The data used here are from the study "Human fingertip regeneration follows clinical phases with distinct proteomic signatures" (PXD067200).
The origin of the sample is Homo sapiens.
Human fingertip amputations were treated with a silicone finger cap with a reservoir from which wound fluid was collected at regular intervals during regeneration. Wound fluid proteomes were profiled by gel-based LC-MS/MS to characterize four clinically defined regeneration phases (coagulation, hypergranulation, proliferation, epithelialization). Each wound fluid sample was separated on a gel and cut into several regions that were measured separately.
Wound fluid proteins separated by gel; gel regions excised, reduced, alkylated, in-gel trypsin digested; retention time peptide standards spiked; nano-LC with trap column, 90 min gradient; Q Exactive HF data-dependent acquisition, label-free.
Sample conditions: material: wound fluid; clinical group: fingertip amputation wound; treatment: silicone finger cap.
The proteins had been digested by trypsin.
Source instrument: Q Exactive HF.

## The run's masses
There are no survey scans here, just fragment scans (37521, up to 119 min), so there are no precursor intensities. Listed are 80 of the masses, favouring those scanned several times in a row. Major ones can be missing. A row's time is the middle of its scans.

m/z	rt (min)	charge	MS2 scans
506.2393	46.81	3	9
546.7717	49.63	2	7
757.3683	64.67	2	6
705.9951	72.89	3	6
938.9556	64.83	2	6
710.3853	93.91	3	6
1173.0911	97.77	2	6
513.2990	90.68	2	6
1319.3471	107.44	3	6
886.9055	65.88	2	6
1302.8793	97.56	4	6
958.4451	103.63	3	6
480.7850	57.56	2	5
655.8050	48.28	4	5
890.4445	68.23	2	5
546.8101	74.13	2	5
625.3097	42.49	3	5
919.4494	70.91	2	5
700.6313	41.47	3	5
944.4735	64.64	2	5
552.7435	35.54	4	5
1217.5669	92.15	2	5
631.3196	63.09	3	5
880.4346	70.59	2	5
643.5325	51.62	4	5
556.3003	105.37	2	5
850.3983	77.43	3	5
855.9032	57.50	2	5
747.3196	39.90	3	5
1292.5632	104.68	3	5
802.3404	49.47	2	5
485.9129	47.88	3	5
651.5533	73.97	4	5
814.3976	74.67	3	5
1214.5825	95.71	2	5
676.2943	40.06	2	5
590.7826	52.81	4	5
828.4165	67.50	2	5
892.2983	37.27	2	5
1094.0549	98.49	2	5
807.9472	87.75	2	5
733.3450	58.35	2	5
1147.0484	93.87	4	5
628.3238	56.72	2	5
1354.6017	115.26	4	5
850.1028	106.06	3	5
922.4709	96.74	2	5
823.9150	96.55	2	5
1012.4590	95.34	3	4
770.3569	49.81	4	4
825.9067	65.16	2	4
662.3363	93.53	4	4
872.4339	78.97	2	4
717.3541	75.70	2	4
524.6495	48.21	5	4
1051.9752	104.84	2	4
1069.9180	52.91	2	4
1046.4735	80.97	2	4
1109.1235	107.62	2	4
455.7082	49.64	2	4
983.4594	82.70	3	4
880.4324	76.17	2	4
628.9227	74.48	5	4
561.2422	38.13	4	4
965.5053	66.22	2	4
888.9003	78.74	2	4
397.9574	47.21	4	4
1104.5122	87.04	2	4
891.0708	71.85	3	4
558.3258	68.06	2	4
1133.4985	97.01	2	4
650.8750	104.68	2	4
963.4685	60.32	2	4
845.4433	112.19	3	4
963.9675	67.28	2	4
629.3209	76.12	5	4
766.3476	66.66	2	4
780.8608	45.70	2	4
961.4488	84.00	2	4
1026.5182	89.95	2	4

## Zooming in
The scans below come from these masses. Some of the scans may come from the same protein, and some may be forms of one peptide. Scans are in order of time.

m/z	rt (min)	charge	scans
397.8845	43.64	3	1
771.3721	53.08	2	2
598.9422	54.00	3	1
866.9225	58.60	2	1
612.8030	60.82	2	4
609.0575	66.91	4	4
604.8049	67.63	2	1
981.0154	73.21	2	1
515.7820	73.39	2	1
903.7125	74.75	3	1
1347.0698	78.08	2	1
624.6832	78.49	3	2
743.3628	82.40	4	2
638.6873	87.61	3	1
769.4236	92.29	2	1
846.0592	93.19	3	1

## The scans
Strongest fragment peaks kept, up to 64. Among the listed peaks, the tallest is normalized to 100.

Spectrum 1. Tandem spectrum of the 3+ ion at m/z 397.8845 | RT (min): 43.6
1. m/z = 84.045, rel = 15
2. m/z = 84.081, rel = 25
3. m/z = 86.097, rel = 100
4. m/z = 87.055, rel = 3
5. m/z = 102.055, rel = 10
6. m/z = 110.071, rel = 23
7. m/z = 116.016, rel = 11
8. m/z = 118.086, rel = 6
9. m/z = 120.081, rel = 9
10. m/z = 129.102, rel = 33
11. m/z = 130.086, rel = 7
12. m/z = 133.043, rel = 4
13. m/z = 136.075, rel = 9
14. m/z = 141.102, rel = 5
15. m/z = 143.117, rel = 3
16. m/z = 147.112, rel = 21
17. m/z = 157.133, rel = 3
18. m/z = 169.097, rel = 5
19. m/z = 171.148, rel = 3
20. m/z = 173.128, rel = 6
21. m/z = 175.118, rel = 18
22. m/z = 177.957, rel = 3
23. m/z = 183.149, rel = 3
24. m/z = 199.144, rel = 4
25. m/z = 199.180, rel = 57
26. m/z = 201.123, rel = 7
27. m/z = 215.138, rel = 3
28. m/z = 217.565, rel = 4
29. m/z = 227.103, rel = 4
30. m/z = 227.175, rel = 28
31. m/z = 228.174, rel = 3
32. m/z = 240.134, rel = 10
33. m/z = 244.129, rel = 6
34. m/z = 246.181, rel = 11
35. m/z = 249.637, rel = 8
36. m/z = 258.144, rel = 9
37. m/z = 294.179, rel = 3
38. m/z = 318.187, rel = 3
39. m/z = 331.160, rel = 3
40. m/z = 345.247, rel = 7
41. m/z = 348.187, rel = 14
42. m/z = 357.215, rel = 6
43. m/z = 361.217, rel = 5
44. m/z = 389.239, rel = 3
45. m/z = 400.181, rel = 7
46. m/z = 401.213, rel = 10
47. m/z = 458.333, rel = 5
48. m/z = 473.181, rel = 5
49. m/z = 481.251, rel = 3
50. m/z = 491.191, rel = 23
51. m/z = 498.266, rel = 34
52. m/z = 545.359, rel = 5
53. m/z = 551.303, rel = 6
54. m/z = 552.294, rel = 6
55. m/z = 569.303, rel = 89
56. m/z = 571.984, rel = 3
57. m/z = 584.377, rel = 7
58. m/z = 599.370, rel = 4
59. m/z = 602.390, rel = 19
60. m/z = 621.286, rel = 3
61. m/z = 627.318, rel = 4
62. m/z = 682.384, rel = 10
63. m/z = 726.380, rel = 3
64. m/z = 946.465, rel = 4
Likeliest peptide: KDSC(cam)VGSLVVK [firm]
Protein: Complement C3 (C3, P01024)
Ion assignments: y_1 at 147.112, y_2 at 246.181, y_3 at 345.247, y_3++ at 173.128, y_4 at 458.333, y_5 at 545.359, y_6 at 602.390, b_2 at 244.129, b_3 at 331.160, b_4 at 491.191, b_9 at 946.465, y_1-H2O at 129.102, y_1-NH3 at 130.086, y_6-H2O at 584.377, b_2-NH3 at 227.103, b_4-H2O at 473.181, GSL-H2O internal at 240.134, GSL internal at 258.144, VGSL internal at 357.215, imm. K-NH3 at 84.081, imm. L/I at 86.097, imm. C(cam) at 133.043

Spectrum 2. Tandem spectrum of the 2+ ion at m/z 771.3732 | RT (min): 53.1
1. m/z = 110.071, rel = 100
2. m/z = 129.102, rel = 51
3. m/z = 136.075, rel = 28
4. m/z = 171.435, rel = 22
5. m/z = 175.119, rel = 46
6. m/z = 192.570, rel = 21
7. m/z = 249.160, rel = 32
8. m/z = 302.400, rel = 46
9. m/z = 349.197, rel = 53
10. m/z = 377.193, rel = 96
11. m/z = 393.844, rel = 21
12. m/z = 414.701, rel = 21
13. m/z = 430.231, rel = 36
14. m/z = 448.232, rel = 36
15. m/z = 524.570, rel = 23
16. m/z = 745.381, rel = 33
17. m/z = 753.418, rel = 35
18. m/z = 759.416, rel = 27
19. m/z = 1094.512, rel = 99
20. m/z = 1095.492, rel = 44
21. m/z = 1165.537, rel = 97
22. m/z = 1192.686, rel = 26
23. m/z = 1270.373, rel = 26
Likeliest peptide: no peptide assigned

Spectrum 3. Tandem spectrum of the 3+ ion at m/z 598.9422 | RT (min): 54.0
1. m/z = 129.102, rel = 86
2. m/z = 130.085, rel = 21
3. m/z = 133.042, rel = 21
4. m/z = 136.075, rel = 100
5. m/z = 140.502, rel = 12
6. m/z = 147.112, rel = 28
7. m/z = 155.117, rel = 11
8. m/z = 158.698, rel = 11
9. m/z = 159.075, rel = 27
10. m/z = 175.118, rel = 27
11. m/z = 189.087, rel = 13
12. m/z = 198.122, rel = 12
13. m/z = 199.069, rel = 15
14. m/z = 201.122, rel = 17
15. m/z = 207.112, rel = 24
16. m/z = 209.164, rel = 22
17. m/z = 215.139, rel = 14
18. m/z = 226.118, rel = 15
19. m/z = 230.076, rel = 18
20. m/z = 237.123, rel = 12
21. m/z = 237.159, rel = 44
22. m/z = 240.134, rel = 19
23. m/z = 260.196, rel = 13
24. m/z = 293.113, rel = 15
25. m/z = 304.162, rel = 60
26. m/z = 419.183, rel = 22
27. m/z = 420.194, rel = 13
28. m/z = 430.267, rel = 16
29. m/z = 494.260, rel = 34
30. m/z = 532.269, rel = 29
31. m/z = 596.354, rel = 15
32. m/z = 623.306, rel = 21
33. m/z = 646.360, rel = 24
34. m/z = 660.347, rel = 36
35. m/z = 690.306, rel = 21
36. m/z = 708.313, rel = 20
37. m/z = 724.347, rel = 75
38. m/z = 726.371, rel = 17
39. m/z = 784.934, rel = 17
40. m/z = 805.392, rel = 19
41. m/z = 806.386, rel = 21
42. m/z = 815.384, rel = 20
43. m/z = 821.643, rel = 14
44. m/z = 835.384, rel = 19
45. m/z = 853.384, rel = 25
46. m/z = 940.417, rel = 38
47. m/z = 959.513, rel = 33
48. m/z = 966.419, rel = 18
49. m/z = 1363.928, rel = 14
Likeliest peptide: EKSAYEFSETESM(ox)LK [firm]
Protein: Leukotriene A-4 hydrolase (LTA4H, P09960)
Ion assignments: y_1 at 147.112, y_2 at 260.196, y_4 at 494.260, y_5 at 623.306, y_6 at 724.347, y_7 at 853.384, y_8 at 940.417, y_11++ at 690.306, b_6 at 708.313, y_1-H2O at 129.102, y_1-NH3 at 130.085, y_6-CH4SO at 660.347, y_7-H2O at 835.384, b_2-H2O at 240.134, b_7-H2O++ at 419.183, imm. Y at 136.075

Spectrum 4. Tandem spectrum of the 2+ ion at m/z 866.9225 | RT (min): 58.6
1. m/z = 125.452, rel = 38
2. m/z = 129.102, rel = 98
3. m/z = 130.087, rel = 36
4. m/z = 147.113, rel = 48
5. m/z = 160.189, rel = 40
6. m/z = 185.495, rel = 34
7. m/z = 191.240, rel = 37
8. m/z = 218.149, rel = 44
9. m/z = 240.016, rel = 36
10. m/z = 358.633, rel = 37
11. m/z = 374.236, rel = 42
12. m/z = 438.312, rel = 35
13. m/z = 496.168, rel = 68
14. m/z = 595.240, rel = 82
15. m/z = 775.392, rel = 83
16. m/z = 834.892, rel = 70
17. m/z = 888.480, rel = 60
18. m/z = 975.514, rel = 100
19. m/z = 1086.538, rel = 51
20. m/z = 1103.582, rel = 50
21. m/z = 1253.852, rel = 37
Likeliest peptide: QGEDTVQSLTQGDGVAK [good]
Protein: Complement C3 (C3, P01024)
Ion assignments: y_1 at 147.113, y_2 at 218.149, y_4 at 374.236, y_8 at 775.392, y_9 at 888.480, y_10 at 975.514, y_11 at 1103.582, y_1-H2O at 129.102, y_1-NH3 at 130.087, y_11-NH3 at 1086.538

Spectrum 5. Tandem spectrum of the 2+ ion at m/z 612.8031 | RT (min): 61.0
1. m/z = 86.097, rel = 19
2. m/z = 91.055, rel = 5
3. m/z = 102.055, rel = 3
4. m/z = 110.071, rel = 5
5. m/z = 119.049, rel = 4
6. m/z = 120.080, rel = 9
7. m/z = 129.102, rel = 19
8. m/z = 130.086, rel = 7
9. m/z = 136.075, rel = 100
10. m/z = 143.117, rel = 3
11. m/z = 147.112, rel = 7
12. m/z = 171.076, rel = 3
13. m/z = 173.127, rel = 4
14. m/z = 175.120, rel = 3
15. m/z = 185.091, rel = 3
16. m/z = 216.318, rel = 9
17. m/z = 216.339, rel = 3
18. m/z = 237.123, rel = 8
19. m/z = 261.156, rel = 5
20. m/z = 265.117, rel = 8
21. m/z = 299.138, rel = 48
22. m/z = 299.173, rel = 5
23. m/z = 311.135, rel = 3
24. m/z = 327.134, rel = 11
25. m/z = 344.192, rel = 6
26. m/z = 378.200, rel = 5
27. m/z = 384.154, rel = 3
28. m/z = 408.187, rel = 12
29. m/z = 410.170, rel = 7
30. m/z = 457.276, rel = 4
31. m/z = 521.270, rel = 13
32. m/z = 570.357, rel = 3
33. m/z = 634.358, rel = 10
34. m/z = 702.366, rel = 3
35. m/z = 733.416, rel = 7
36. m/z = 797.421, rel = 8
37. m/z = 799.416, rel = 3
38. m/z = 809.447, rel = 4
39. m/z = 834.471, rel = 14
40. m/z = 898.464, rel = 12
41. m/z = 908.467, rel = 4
Likeliest peptide: YYTYLIM(ox)NK [firm]
Protein: Complement C3 (C3, P01024)
Ion assignments: y_1 at 147.112, y_2 at 261.156, y_3 at 408.187, y_4 at 521.270, y_5 at 634.358, y_6 at 797.421, y_7 at 898.464, b_2 at 327.134, y_1-H2O at 129.102, y_1-NH3 at 130.086, y_3-CH4SO at 344.192, y_4-CH4SO at 457.276, y_5-CH4SO at 570.357, y_7-CH4SO at 834.471, b_3-H2O at 410.170, a_2 at 299.138, YT-CO internal at 237.123, YT internal at 265.117, TYL internal at 378.200, imm. L/I at 86.097, imm. Y at 136.075

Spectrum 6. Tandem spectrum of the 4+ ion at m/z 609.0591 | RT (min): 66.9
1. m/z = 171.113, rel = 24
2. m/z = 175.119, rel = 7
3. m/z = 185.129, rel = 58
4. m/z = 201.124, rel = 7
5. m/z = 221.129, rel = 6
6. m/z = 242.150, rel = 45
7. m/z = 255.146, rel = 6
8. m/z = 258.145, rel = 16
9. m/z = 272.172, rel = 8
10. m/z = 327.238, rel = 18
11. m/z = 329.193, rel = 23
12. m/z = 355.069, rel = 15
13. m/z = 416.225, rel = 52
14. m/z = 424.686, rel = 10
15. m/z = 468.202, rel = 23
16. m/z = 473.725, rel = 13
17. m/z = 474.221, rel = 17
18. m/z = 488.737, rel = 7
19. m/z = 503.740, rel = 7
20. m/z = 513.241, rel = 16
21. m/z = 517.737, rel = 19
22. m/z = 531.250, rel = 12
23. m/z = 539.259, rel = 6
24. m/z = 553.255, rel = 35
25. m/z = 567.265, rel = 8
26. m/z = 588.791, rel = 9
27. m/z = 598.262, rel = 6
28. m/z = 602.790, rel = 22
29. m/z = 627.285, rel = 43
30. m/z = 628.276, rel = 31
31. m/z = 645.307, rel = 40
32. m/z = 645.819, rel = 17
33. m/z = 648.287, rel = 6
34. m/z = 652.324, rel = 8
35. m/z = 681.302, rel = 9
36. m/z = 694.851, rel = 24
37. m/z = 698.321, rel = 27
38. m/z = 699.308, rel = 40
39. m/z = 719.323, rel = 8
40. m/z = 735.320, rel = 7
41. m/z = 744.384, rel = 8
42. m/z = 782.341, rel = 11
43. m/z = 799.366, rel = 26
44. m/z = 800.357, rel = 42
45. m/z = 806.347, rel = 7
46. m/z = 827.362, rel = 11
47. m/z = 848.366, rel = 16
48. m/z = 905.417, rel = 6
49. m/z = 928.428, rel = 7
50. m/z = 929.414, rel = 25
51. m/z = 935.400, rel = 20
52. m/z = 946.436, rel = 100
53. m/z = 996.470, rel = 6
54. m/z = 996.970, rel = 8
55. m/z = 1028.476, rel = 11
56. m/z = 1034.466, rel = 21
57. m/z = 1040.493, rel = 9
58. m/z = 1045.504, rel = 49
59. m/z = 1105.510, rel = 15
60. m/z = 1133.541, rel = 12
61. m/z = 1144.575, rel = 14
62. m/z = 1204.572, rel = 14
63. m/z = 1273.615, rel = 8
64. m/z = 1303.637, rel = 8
Likeliest peptide: SVFHGAIM(ox)SVFPVVM(ox)YFWKR [tentative]
Protein: Regulator of G-protein signaling protein-like (RGSL1, A5PLK6), if the peptide is right
Ion assignments: y_1 at 175.119, y_8 at 1144.575, b_9 at 946.436, b_9++ at 473.725, b_10 at 1045.504, b_12++ at 645.307, b_13++ at 694.851, b_14++ at 744.384, b_9-H2O at 928.428

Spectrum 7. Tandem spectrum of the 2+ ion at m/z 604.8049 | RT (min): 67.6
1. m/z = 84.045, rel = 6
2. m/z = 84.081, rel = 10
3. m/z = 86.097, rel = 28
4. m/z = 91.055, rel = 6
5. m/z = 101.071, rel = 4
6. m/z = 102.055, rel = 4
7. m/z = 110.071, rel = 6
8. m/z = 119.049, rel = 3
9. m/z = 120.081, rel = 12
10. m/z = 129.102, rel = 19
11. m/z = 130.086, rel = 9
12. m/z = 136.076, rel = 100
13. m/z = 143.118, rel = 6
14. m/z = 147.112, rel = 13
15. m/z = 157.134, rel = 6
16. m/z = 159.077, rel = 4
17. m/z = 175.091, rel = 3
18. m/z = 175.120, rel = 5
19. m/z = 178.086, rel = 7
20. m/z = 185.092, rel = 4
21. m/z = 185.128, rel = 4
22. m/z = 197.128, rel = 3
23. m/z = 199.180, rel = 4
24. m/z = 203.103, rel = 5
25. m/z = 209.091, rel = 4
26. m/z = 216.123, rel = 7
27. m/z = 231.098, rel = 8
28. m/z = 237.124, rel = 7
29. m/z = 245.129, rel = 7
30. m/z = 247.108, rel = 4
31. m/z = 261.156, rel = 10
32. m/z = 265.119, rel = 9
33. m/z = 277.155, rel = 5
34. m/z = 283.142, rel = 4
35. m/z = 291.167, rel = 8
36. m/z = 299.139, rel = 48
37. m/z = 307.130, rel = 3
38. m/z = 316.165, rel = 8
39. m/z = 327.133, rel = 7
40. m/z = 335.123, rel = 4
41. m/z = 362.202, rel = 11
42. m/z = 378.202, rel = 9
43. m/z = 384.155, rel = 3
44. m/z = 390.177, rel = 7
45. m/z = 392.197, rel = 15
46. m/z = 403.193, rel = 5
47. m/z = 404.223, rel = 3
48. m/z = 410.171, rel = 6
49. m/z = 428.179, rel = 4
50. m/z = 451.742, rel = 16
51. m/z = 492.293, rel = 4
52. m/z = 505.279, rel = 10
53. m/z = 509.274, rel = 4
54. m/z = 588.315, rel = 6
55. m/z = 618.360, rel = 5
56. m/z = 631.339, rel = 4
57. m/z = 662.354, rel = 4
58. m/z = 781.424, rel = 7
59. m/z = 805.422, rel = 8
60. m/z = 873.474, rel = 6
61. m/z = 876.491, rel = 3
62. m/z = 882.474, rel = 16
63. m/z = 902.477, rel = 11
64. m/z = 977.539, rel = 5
Relative to scan 5, this peptide measures about 16.00 Da lighter. Shared peaks include scan 5's b_2, y_1 and y_2. Shifted by that mass: scan 5's y_3 to 392.197, y_4 to 505.279, y_5 to 618.360, y_6 to 781.424, y_7 to 882.474.
Likeliest peptide: YYTYLIMNK [firm]
Protein: Complement C3 (C3, P01024)
Ion assignments: y_1 at 147.112, y_2 at 261.156, y_3 at 392.197, y_4 at 505.279, y_5 at 618.360, y_6 at 781.424, y_7 at 882.474, b_2 at 327.133, b_3 at 428.179, y_1-H2O at 129.102, y_1-NH3 at 130.086, b_3-H2O at 410.171, a_2 at 299.139, YT-CO internal at 237.124, IM internal at 245.129, YT-H2O internal at 247.108, YT internal at 265.119, YL internal at 277.155, TYL internal at 378.202, imm. K-NH3 at 84.081, imm. L/I at 86.097, imm. Y at 136.076

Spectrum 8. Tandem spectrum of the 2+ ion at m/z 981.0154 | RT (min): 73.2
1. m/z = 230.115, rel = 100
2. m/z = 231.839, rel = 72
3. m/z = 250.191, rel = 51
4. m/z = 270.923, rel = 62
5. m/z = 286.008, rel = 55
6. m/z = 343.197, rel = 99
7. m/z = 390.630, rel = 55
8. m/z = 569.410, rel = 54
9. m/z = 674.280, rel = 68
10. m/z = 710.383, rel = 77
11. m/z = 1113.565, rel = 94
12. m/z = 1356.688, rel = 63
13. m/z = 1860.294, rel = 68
Likeliest peptide: TQLYVTAQDEDQPVLLK [good]
Protein: Interleukin-1 alpha (IL1A, P01583)
Ion assignments: y_5 at 569.410, y_12 at 1356.688, b_2 at 230.115, b_3 at 343.197

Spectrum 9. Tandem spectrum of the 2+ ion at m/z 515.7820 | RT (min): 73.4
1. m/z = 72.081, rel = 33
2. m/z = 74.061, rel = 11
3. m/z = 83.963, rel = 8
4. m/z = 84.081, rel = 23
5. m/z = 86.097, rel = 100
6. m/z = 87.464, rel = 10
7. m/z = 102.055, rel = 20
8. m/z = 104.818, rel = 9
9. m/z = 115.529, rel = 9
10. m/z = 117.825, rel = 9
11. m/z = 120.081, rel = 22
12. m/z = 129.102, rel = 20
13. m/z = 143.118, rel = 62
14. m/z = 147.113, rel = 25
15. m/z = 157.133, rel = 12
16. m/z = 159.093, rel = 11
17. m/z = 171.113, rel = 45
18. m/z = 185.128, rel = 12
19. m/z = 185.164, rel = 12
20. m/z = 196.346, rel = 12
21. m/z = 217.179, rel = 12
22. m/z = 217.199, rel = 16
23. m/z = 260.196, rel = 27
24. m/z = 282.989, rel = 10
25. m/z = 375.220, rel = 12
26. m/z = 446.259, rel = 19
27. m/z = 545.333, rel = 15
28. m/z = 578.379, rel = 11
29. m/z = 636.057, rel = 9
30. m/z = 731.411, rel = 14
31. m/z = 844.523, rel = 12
Likeliest peptide: GLEWVAN(deam)IK [firm]
Protein: Immunoglobulin heavy variable 3-7 (IGHV3-7, P01780)
Ion assignments: y_1 at 147.113, y_2 at 260.196, y_3 at 375.220, y_4 at 446.259, y_5 at 545.333, y_6 at 731.411, b_2 at 171.113, y_1-H2O at 129.102, a_2 at 143.118, imm. V at 72.081, imm. K-NH3 at 84.081, imm. L/I at 86.097, imm. E at 102.055, imm. W at 159.093

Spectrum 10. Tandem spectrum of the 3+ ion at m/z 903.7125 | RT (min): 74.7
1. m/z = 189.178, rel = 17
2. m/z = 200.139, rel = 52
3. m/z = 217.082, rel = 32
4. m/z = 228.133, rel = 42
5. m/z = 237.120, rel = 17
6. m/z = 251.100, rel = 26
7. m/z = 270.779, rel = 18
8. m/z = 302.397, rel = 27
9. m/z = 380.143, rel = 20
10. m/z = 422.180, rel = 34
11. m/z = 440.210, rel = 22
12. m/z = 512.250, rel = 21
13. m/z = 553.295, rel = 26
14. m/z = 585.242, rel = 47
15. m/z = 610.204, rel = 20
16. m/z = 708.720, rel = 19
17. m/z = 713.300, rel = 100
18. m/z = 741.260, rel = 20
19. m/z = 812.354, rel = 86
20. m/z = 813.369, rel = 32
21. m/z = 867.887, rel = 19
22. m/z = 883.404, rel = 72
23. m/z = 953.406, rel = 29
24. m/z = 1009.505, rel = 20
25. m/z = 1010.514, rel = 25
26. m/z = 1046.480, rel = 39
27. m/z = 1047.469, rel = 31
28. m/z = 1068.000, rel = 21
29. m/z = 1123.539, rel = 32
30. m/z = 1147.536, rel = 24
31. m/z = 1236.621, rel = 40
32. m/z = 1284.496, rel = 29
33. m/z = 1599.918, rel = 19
Likeliest peptide: GNDDHW(ox)IVDTDYDTYAVQYSC(cam)R [speculative]; else GNDDH(ox)WIVDTDYDTYAVQYSC(cam)R [speculative]
Protein: Retinol-binding protein 4 (RBP4, P02753), if the peptide is right
Ion assignments (first sequence): y_3 at 422.180, y_4 at 585.242, y_5 at 713.300, y_7 at 883.404, b_6 at 741.260, b_8 at 953.406, b_11 at 1284.496, VQ-CO internal at 200.139, DT internal at 217.082, VQ internal at 228.133, YS internal at 251.100, TDY internal at 380.143

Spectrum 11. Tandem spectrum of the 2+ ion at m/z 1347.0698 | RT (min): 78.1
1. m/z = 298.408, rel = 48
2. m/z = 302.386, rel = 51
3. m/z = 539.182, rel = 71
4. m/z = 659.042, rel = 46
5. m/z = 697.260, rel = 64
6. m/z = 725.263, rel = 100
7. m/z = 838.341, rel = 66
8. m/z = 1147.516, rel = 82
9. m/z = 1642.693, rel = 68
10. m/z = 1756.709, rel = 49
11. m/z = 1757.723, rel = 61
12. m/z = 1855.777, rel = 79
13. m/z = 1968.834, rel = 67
Likeliest peptide: GNDDHWIVDTDYDTYAVQYSC(cam)R [tentative]
Protein: Retinol-binding protein 4 (RBP4, P02753), if the peptide is right
Ion assignments: y_9 at 1147.516, y_14 at 1756.709, y_15 at 1855.777, y_16 at 1968.834, b_5 at 539.182, b_6 at 725.263, b_7 at 838.341, y_14 M+1 at 1757.723

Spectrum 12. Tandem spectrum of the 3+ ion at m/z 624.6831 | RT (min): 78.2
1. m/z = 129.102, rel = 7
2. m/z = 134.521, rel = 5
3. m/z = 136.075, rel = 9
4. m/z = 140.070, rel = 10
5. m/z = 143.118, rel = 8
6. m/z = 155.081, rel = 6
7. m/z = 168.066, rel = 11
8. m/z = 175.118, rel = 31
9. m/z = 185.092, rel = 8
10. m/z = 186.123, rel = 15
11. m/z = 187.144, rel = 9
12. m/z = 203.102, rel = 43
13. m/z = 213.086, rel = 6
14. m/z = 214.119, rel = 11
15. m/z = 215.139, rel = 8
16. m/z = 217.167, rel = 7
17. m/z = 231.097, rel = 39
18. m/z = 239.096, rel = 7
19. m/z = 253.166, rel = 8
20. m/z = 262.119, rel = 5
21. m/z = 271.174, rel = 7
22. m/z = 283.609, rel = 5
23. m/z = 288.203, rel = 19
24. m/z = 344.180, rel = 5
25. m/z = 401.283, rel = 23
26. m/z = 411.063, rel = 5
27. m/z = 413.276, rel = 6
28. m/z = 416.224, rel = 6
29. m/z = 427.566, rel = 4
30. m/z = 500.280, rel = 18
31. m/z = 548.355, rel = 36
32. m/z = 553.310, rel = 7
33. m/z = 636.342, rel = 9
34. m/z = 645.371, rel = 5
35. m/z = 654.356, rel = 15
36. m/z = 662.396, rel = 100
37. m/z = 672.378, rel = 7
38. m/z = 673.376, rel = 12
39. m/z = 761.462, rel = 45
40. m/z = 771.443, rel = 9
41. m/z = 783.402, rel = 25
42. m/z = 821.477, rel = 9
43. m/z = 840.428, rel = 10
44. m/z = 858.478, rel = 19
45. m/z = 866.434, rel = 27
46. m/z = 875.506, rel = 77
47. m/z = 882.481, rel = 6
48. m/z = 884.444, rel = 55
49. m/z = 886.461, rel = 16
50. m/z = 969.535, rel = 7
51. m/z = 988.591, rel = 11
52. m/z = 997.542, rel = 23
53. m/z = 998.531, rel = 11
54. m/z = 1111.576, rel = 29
Likeliest peptide: TELRPGETLNVNFLLR [firm]
Protein: Complement C3 (C3, P01024)
Ion assignments: y_1 at 175.118, y_2 at 288.203, y_3 at 401.283, y_4 at 548.355, y_5 at 662.396, y_6 at 761.462, y_7 at 875.506, y_8 at 988.591, y_14++ at 821.477, b_2 at 231.097, b_3 at 344.180, b_4 at 500.280, b_6 at 654.356, b_7 at 783.402, b_8 at 884.444, b_10 at 1111.576, y_2-NH3 at 271.174, y_5-NH3 at 645.371, y_7-NH3 at 858.478, b_2-H2O at 213.086, b_6-H2O at 636.342, b_8-H2O at 866.434, a_2 at 203.102, PG internal at 155.081, NV-CO internal at 186.123, TL-CO internal at 187.144, NV internal at 214.119, TL internal at 215.139, NF internal at 262.119

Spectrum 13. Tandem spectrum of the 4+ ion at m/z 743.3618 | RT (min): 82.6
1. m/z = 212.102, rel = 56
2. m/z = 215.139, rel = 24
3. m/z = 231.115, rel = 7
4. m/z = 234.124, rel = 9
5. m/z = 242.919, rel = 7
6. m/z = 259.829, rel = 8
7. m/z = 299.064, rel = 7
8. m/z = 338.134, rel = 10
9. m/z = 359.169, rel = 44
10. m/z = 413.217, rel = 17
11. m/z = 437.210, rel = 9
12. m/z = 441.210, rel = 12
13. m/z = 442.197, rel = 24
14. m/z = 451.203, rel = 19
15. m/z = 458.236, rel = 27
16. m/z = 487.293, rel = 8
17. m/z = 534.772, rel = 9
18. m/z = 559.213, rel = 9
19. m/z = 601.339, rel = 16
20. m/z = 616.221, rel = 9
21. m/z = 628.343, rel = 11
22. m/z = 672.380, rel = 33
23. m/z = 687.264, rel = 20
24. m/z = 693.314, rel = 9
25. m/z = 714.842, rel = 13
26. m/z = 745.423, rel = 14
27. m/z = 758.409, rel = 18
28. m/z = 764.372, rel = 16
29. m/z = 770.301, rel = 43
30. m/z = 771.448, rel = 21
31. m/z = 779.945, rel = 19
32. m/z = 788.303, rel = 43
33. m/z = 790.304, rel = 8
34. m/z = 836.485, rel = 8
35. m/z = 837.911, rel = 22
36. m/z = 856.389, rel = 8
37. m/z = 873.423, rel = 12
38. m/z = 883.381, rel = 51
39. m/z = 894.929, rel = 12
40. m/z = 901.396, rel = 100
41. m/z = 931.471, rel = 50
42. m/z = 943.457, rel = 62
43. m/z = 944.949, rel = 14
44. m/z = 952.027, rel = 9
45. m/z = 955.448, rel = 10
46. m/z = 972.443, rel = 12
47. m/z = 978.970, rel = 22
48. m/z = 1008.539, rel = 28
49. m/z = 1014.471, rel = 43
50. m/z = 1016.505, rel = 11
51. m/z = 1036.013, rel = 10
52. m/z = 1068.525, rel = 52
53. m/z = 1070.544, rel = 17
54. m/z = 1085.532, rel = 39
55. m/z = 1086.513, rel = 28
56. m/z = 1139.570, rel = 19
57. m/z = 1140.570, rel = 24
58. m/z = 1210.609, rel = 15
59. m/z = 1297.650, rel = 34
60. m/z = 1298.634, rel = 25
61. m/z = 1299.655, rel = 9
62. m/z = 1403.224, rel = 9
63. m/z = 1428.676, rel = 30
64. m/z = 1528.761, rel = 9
Likeliest peptide: GGHFC(cam)GATLIAPNFVMSAAHC(cam)VANVNVR [firm]
Protein: Neutrophil elastase (ELANE, P08246)
Ion assignments: y_4 at 487.293, y_5 at 601.339, y_6 at 672.380, y_7 at 771.448, y_8 at 931.471, y_9 at 1068.525, y_9++ at 534.772, y_10 at 1139.570, y_11 at 1210.609, y_12 at 1297.650, y_13 at 1428.676, y_13++ at 714.842, y_14++ at 764.372, y_15++ at 837.911, y_16++ at 894.929, y_17++ at 943.457, y_18++ at 978.970, b_5 at 559.213, b_6 at 616.221, b_7 at 687.264, b_8 at 788.303, b_9 at 901.396, b_9++ at 451.203, b_10 at 1014.471, b_11 at 1085.532, b_8-H2O at 770.301, b_9-H2O at 883.381, b_9-H2O++ at 442.197, PN internal at 212.102, TL internal at 215.139, VM internal at 231.115, PNF internal at 359.169, PNFV internal at 458.236, y_10 M+1 at 1140.570

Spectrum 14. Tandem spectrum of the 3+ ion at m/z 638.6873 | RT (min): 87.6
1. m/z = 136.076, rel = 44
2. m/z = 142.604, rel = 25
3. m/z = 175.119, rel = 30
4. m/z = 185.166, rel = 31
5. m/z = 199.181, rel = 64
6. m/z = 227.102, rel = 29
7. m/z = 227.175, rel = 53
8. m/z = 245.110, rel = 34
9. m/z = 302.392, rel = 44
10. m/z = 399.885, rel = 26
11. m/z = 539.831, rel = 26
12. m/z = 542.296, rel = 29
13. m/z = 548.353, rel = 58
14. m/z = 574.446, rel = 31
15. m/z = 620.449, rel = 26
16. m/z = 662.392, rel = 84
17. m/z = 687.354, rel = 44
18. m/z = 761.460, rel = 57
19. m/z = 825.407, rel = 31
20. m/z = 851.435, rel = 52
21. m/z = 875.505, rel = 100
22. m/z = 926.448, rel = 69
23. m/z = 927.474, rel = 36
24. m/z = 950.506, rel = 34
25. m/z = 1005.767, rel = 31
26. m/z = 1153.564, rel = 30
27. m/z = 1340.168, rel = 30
Relative to scan 12, this peptide measures about 42.01 Da heavier. The peaks in common include that scan's y_1, y_4, y_5, y_6 and y_7. Shifted by that mass: scan 12's b_4 to 542.296, b_7 to 825.407, b_8 to 926.448, b_10 to 1153.564.
Likeliest peptide: (ac)-TELRPGETLNVNFLLR [fair]
Protein: Complement C3 (C3, P01024), if the peptide is right
Ion assignments: y_1 at 175.119, y_4 at 548.353, y_5 at 662.392, y_6 at 761.460, y_7 at 875.505, b_4 at 542.296, b_7 at 825.407, b_8 at 926.448, b_10 at 1153.564, a_2 at 245.110, LL-CO internal at 199.181, LL internal at 227.175

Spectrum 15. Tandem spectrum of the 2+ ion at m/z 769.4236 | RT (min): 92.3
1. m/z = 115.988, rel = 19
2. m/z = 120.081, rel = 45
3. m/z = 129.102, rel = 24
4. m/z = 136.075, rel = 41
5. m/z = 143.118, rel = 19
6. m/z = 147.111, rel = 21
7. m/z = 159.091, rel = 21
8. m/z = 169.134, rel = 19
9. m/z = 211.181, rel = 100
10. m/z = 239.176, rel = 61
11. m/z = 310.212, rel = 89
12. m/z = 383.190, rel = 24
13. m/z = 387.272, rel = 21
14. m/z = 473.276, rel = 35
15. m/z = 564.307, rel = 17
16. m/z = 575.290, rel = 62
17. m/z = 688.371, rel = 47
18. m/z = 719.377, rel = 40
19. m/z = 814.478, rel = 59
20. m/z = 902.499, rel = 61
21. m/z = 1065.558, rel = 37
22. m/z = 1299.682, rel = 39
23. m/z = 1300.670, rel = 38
Likeliest peptide: (+26)-LVAYYTLIGASGQR [tentative]
Protein: Complement C3 (C3, P01024), if the peptide is right
Ion assignments: y_6 at 575.290, y_7 at 688.371, y_9 at 902.499, y_10 at 1065.558, y_12 at 1299.682, b_2 at 239.176, b_3 at 310.212, b_4 at 473.276, b_6-H2O at 719.377, a_2 at 211.181, imm. Y at 136.075

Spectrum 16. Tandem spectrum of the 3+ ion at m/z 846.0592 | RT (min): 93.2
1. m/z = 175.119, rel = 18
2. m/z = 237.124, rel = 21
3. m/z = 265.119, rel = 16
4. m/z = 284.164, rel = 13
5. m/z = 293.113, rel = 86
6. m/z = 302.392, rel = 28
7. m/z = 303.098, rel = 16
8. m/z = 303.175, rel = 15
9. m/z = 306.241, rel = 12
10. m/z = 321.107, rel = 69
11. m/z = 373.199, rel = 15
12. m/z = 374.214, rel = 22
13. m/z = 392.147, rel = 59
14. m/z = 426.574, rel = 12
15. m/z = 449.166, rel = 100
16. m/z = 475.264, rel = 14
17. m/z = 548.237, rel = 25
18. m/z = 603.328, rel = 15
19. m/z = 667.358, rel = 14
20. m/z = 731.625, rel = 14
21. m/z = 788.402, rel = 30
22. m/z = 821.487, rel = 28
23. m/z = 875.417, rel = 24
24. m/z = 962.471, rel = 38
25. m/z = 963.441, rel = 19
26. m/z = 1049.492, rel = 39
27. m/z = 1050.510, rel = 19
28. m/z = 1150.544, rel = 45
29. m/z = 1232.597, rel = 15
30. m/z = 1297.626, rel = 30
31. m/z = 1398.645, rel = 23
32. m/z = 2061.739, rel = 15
Likeliest peptide: (ac)-DYAGVFSDAGLTFTSSSGQQTAQR [good]
Protein: Complement C3 (C3, P01024)
Ion assignments: y_1 at 175.119, y_2 at 303.175, y_3 at 374.214, y_4 at 475.264, y_5 at 603.328, y_7 at 788.402, y_8 at 875.417, y_9 at 962.471, y_10 at 1049.492, y_11 at 1150.544, y_12 at 1297.626, y_13 at 1398.645, b_2 at 321.107, b_3 at 392.147, b_4 at 449.166, b_5 at 548.237, b_2-H2O at 303.098, a_2 at 293.113

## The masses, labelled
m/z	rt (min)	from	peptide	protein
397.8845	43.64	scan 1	KDSC(cam)VGSLVVK	C3
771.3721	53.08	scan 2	not assigned	-
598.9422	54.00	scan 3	EKSAYEFSETESM(ox)LK	LTA4H
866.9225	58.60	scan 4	QGEDTVQSLTQGDGVAK	C3
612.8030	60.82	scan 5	YYTYLIM(ox)NK	C3
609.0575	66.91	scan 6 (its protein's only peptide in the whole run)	SVFHGAIM(ox)SVFPVVM(ox)YFWKR (only a guess)	RGSL1, if the peptide is right (rests on one peptide)
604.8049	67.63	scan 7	YYTYLIMNK	C3
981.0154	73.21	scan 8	TQLYVTAQDEDQPVLLK	IL1A
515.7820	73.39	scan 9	GLEWVAN(deam)IK	IGHV3-7
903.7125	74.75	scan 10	GNDDHW(ox)IVDTDYDTYAVQYSC(cam)R (only a guess)	RBP4, if the peptide is right
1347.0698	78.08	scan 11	GNDDHWIVDTDYDTYAVQYSC(cam)R (uncertain)	RBP4, if the peptide is right
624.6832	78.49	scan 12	TELRPGETLNVNFLLR	C3
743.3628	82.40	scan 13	GGHFC(cam)GATLIAPNFVMSAAHC(cam)VANVNVR	ELANE
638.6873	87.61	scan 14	(ac)-TELRPGETLNVNFLLR (uncertain)	C3, if the peptide is right
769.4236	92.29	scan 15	(+26)-LVAYYTLIGASGQR (only a guess)	C3, if the peptide is right
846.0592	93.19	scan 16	(ac)-DYAGVFSDAGLTFTSSSGQQTAQR	C3

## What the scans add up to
- Scans 1, 4, 5, 7, 12 and 16: 5 peptides of Complement C3 (C3, P01024). These scans cover residues 392-408, 463-478, 489-497, 556-566 and 634-657 of its 1663 residues. Scans 14 and 15 may belong here too.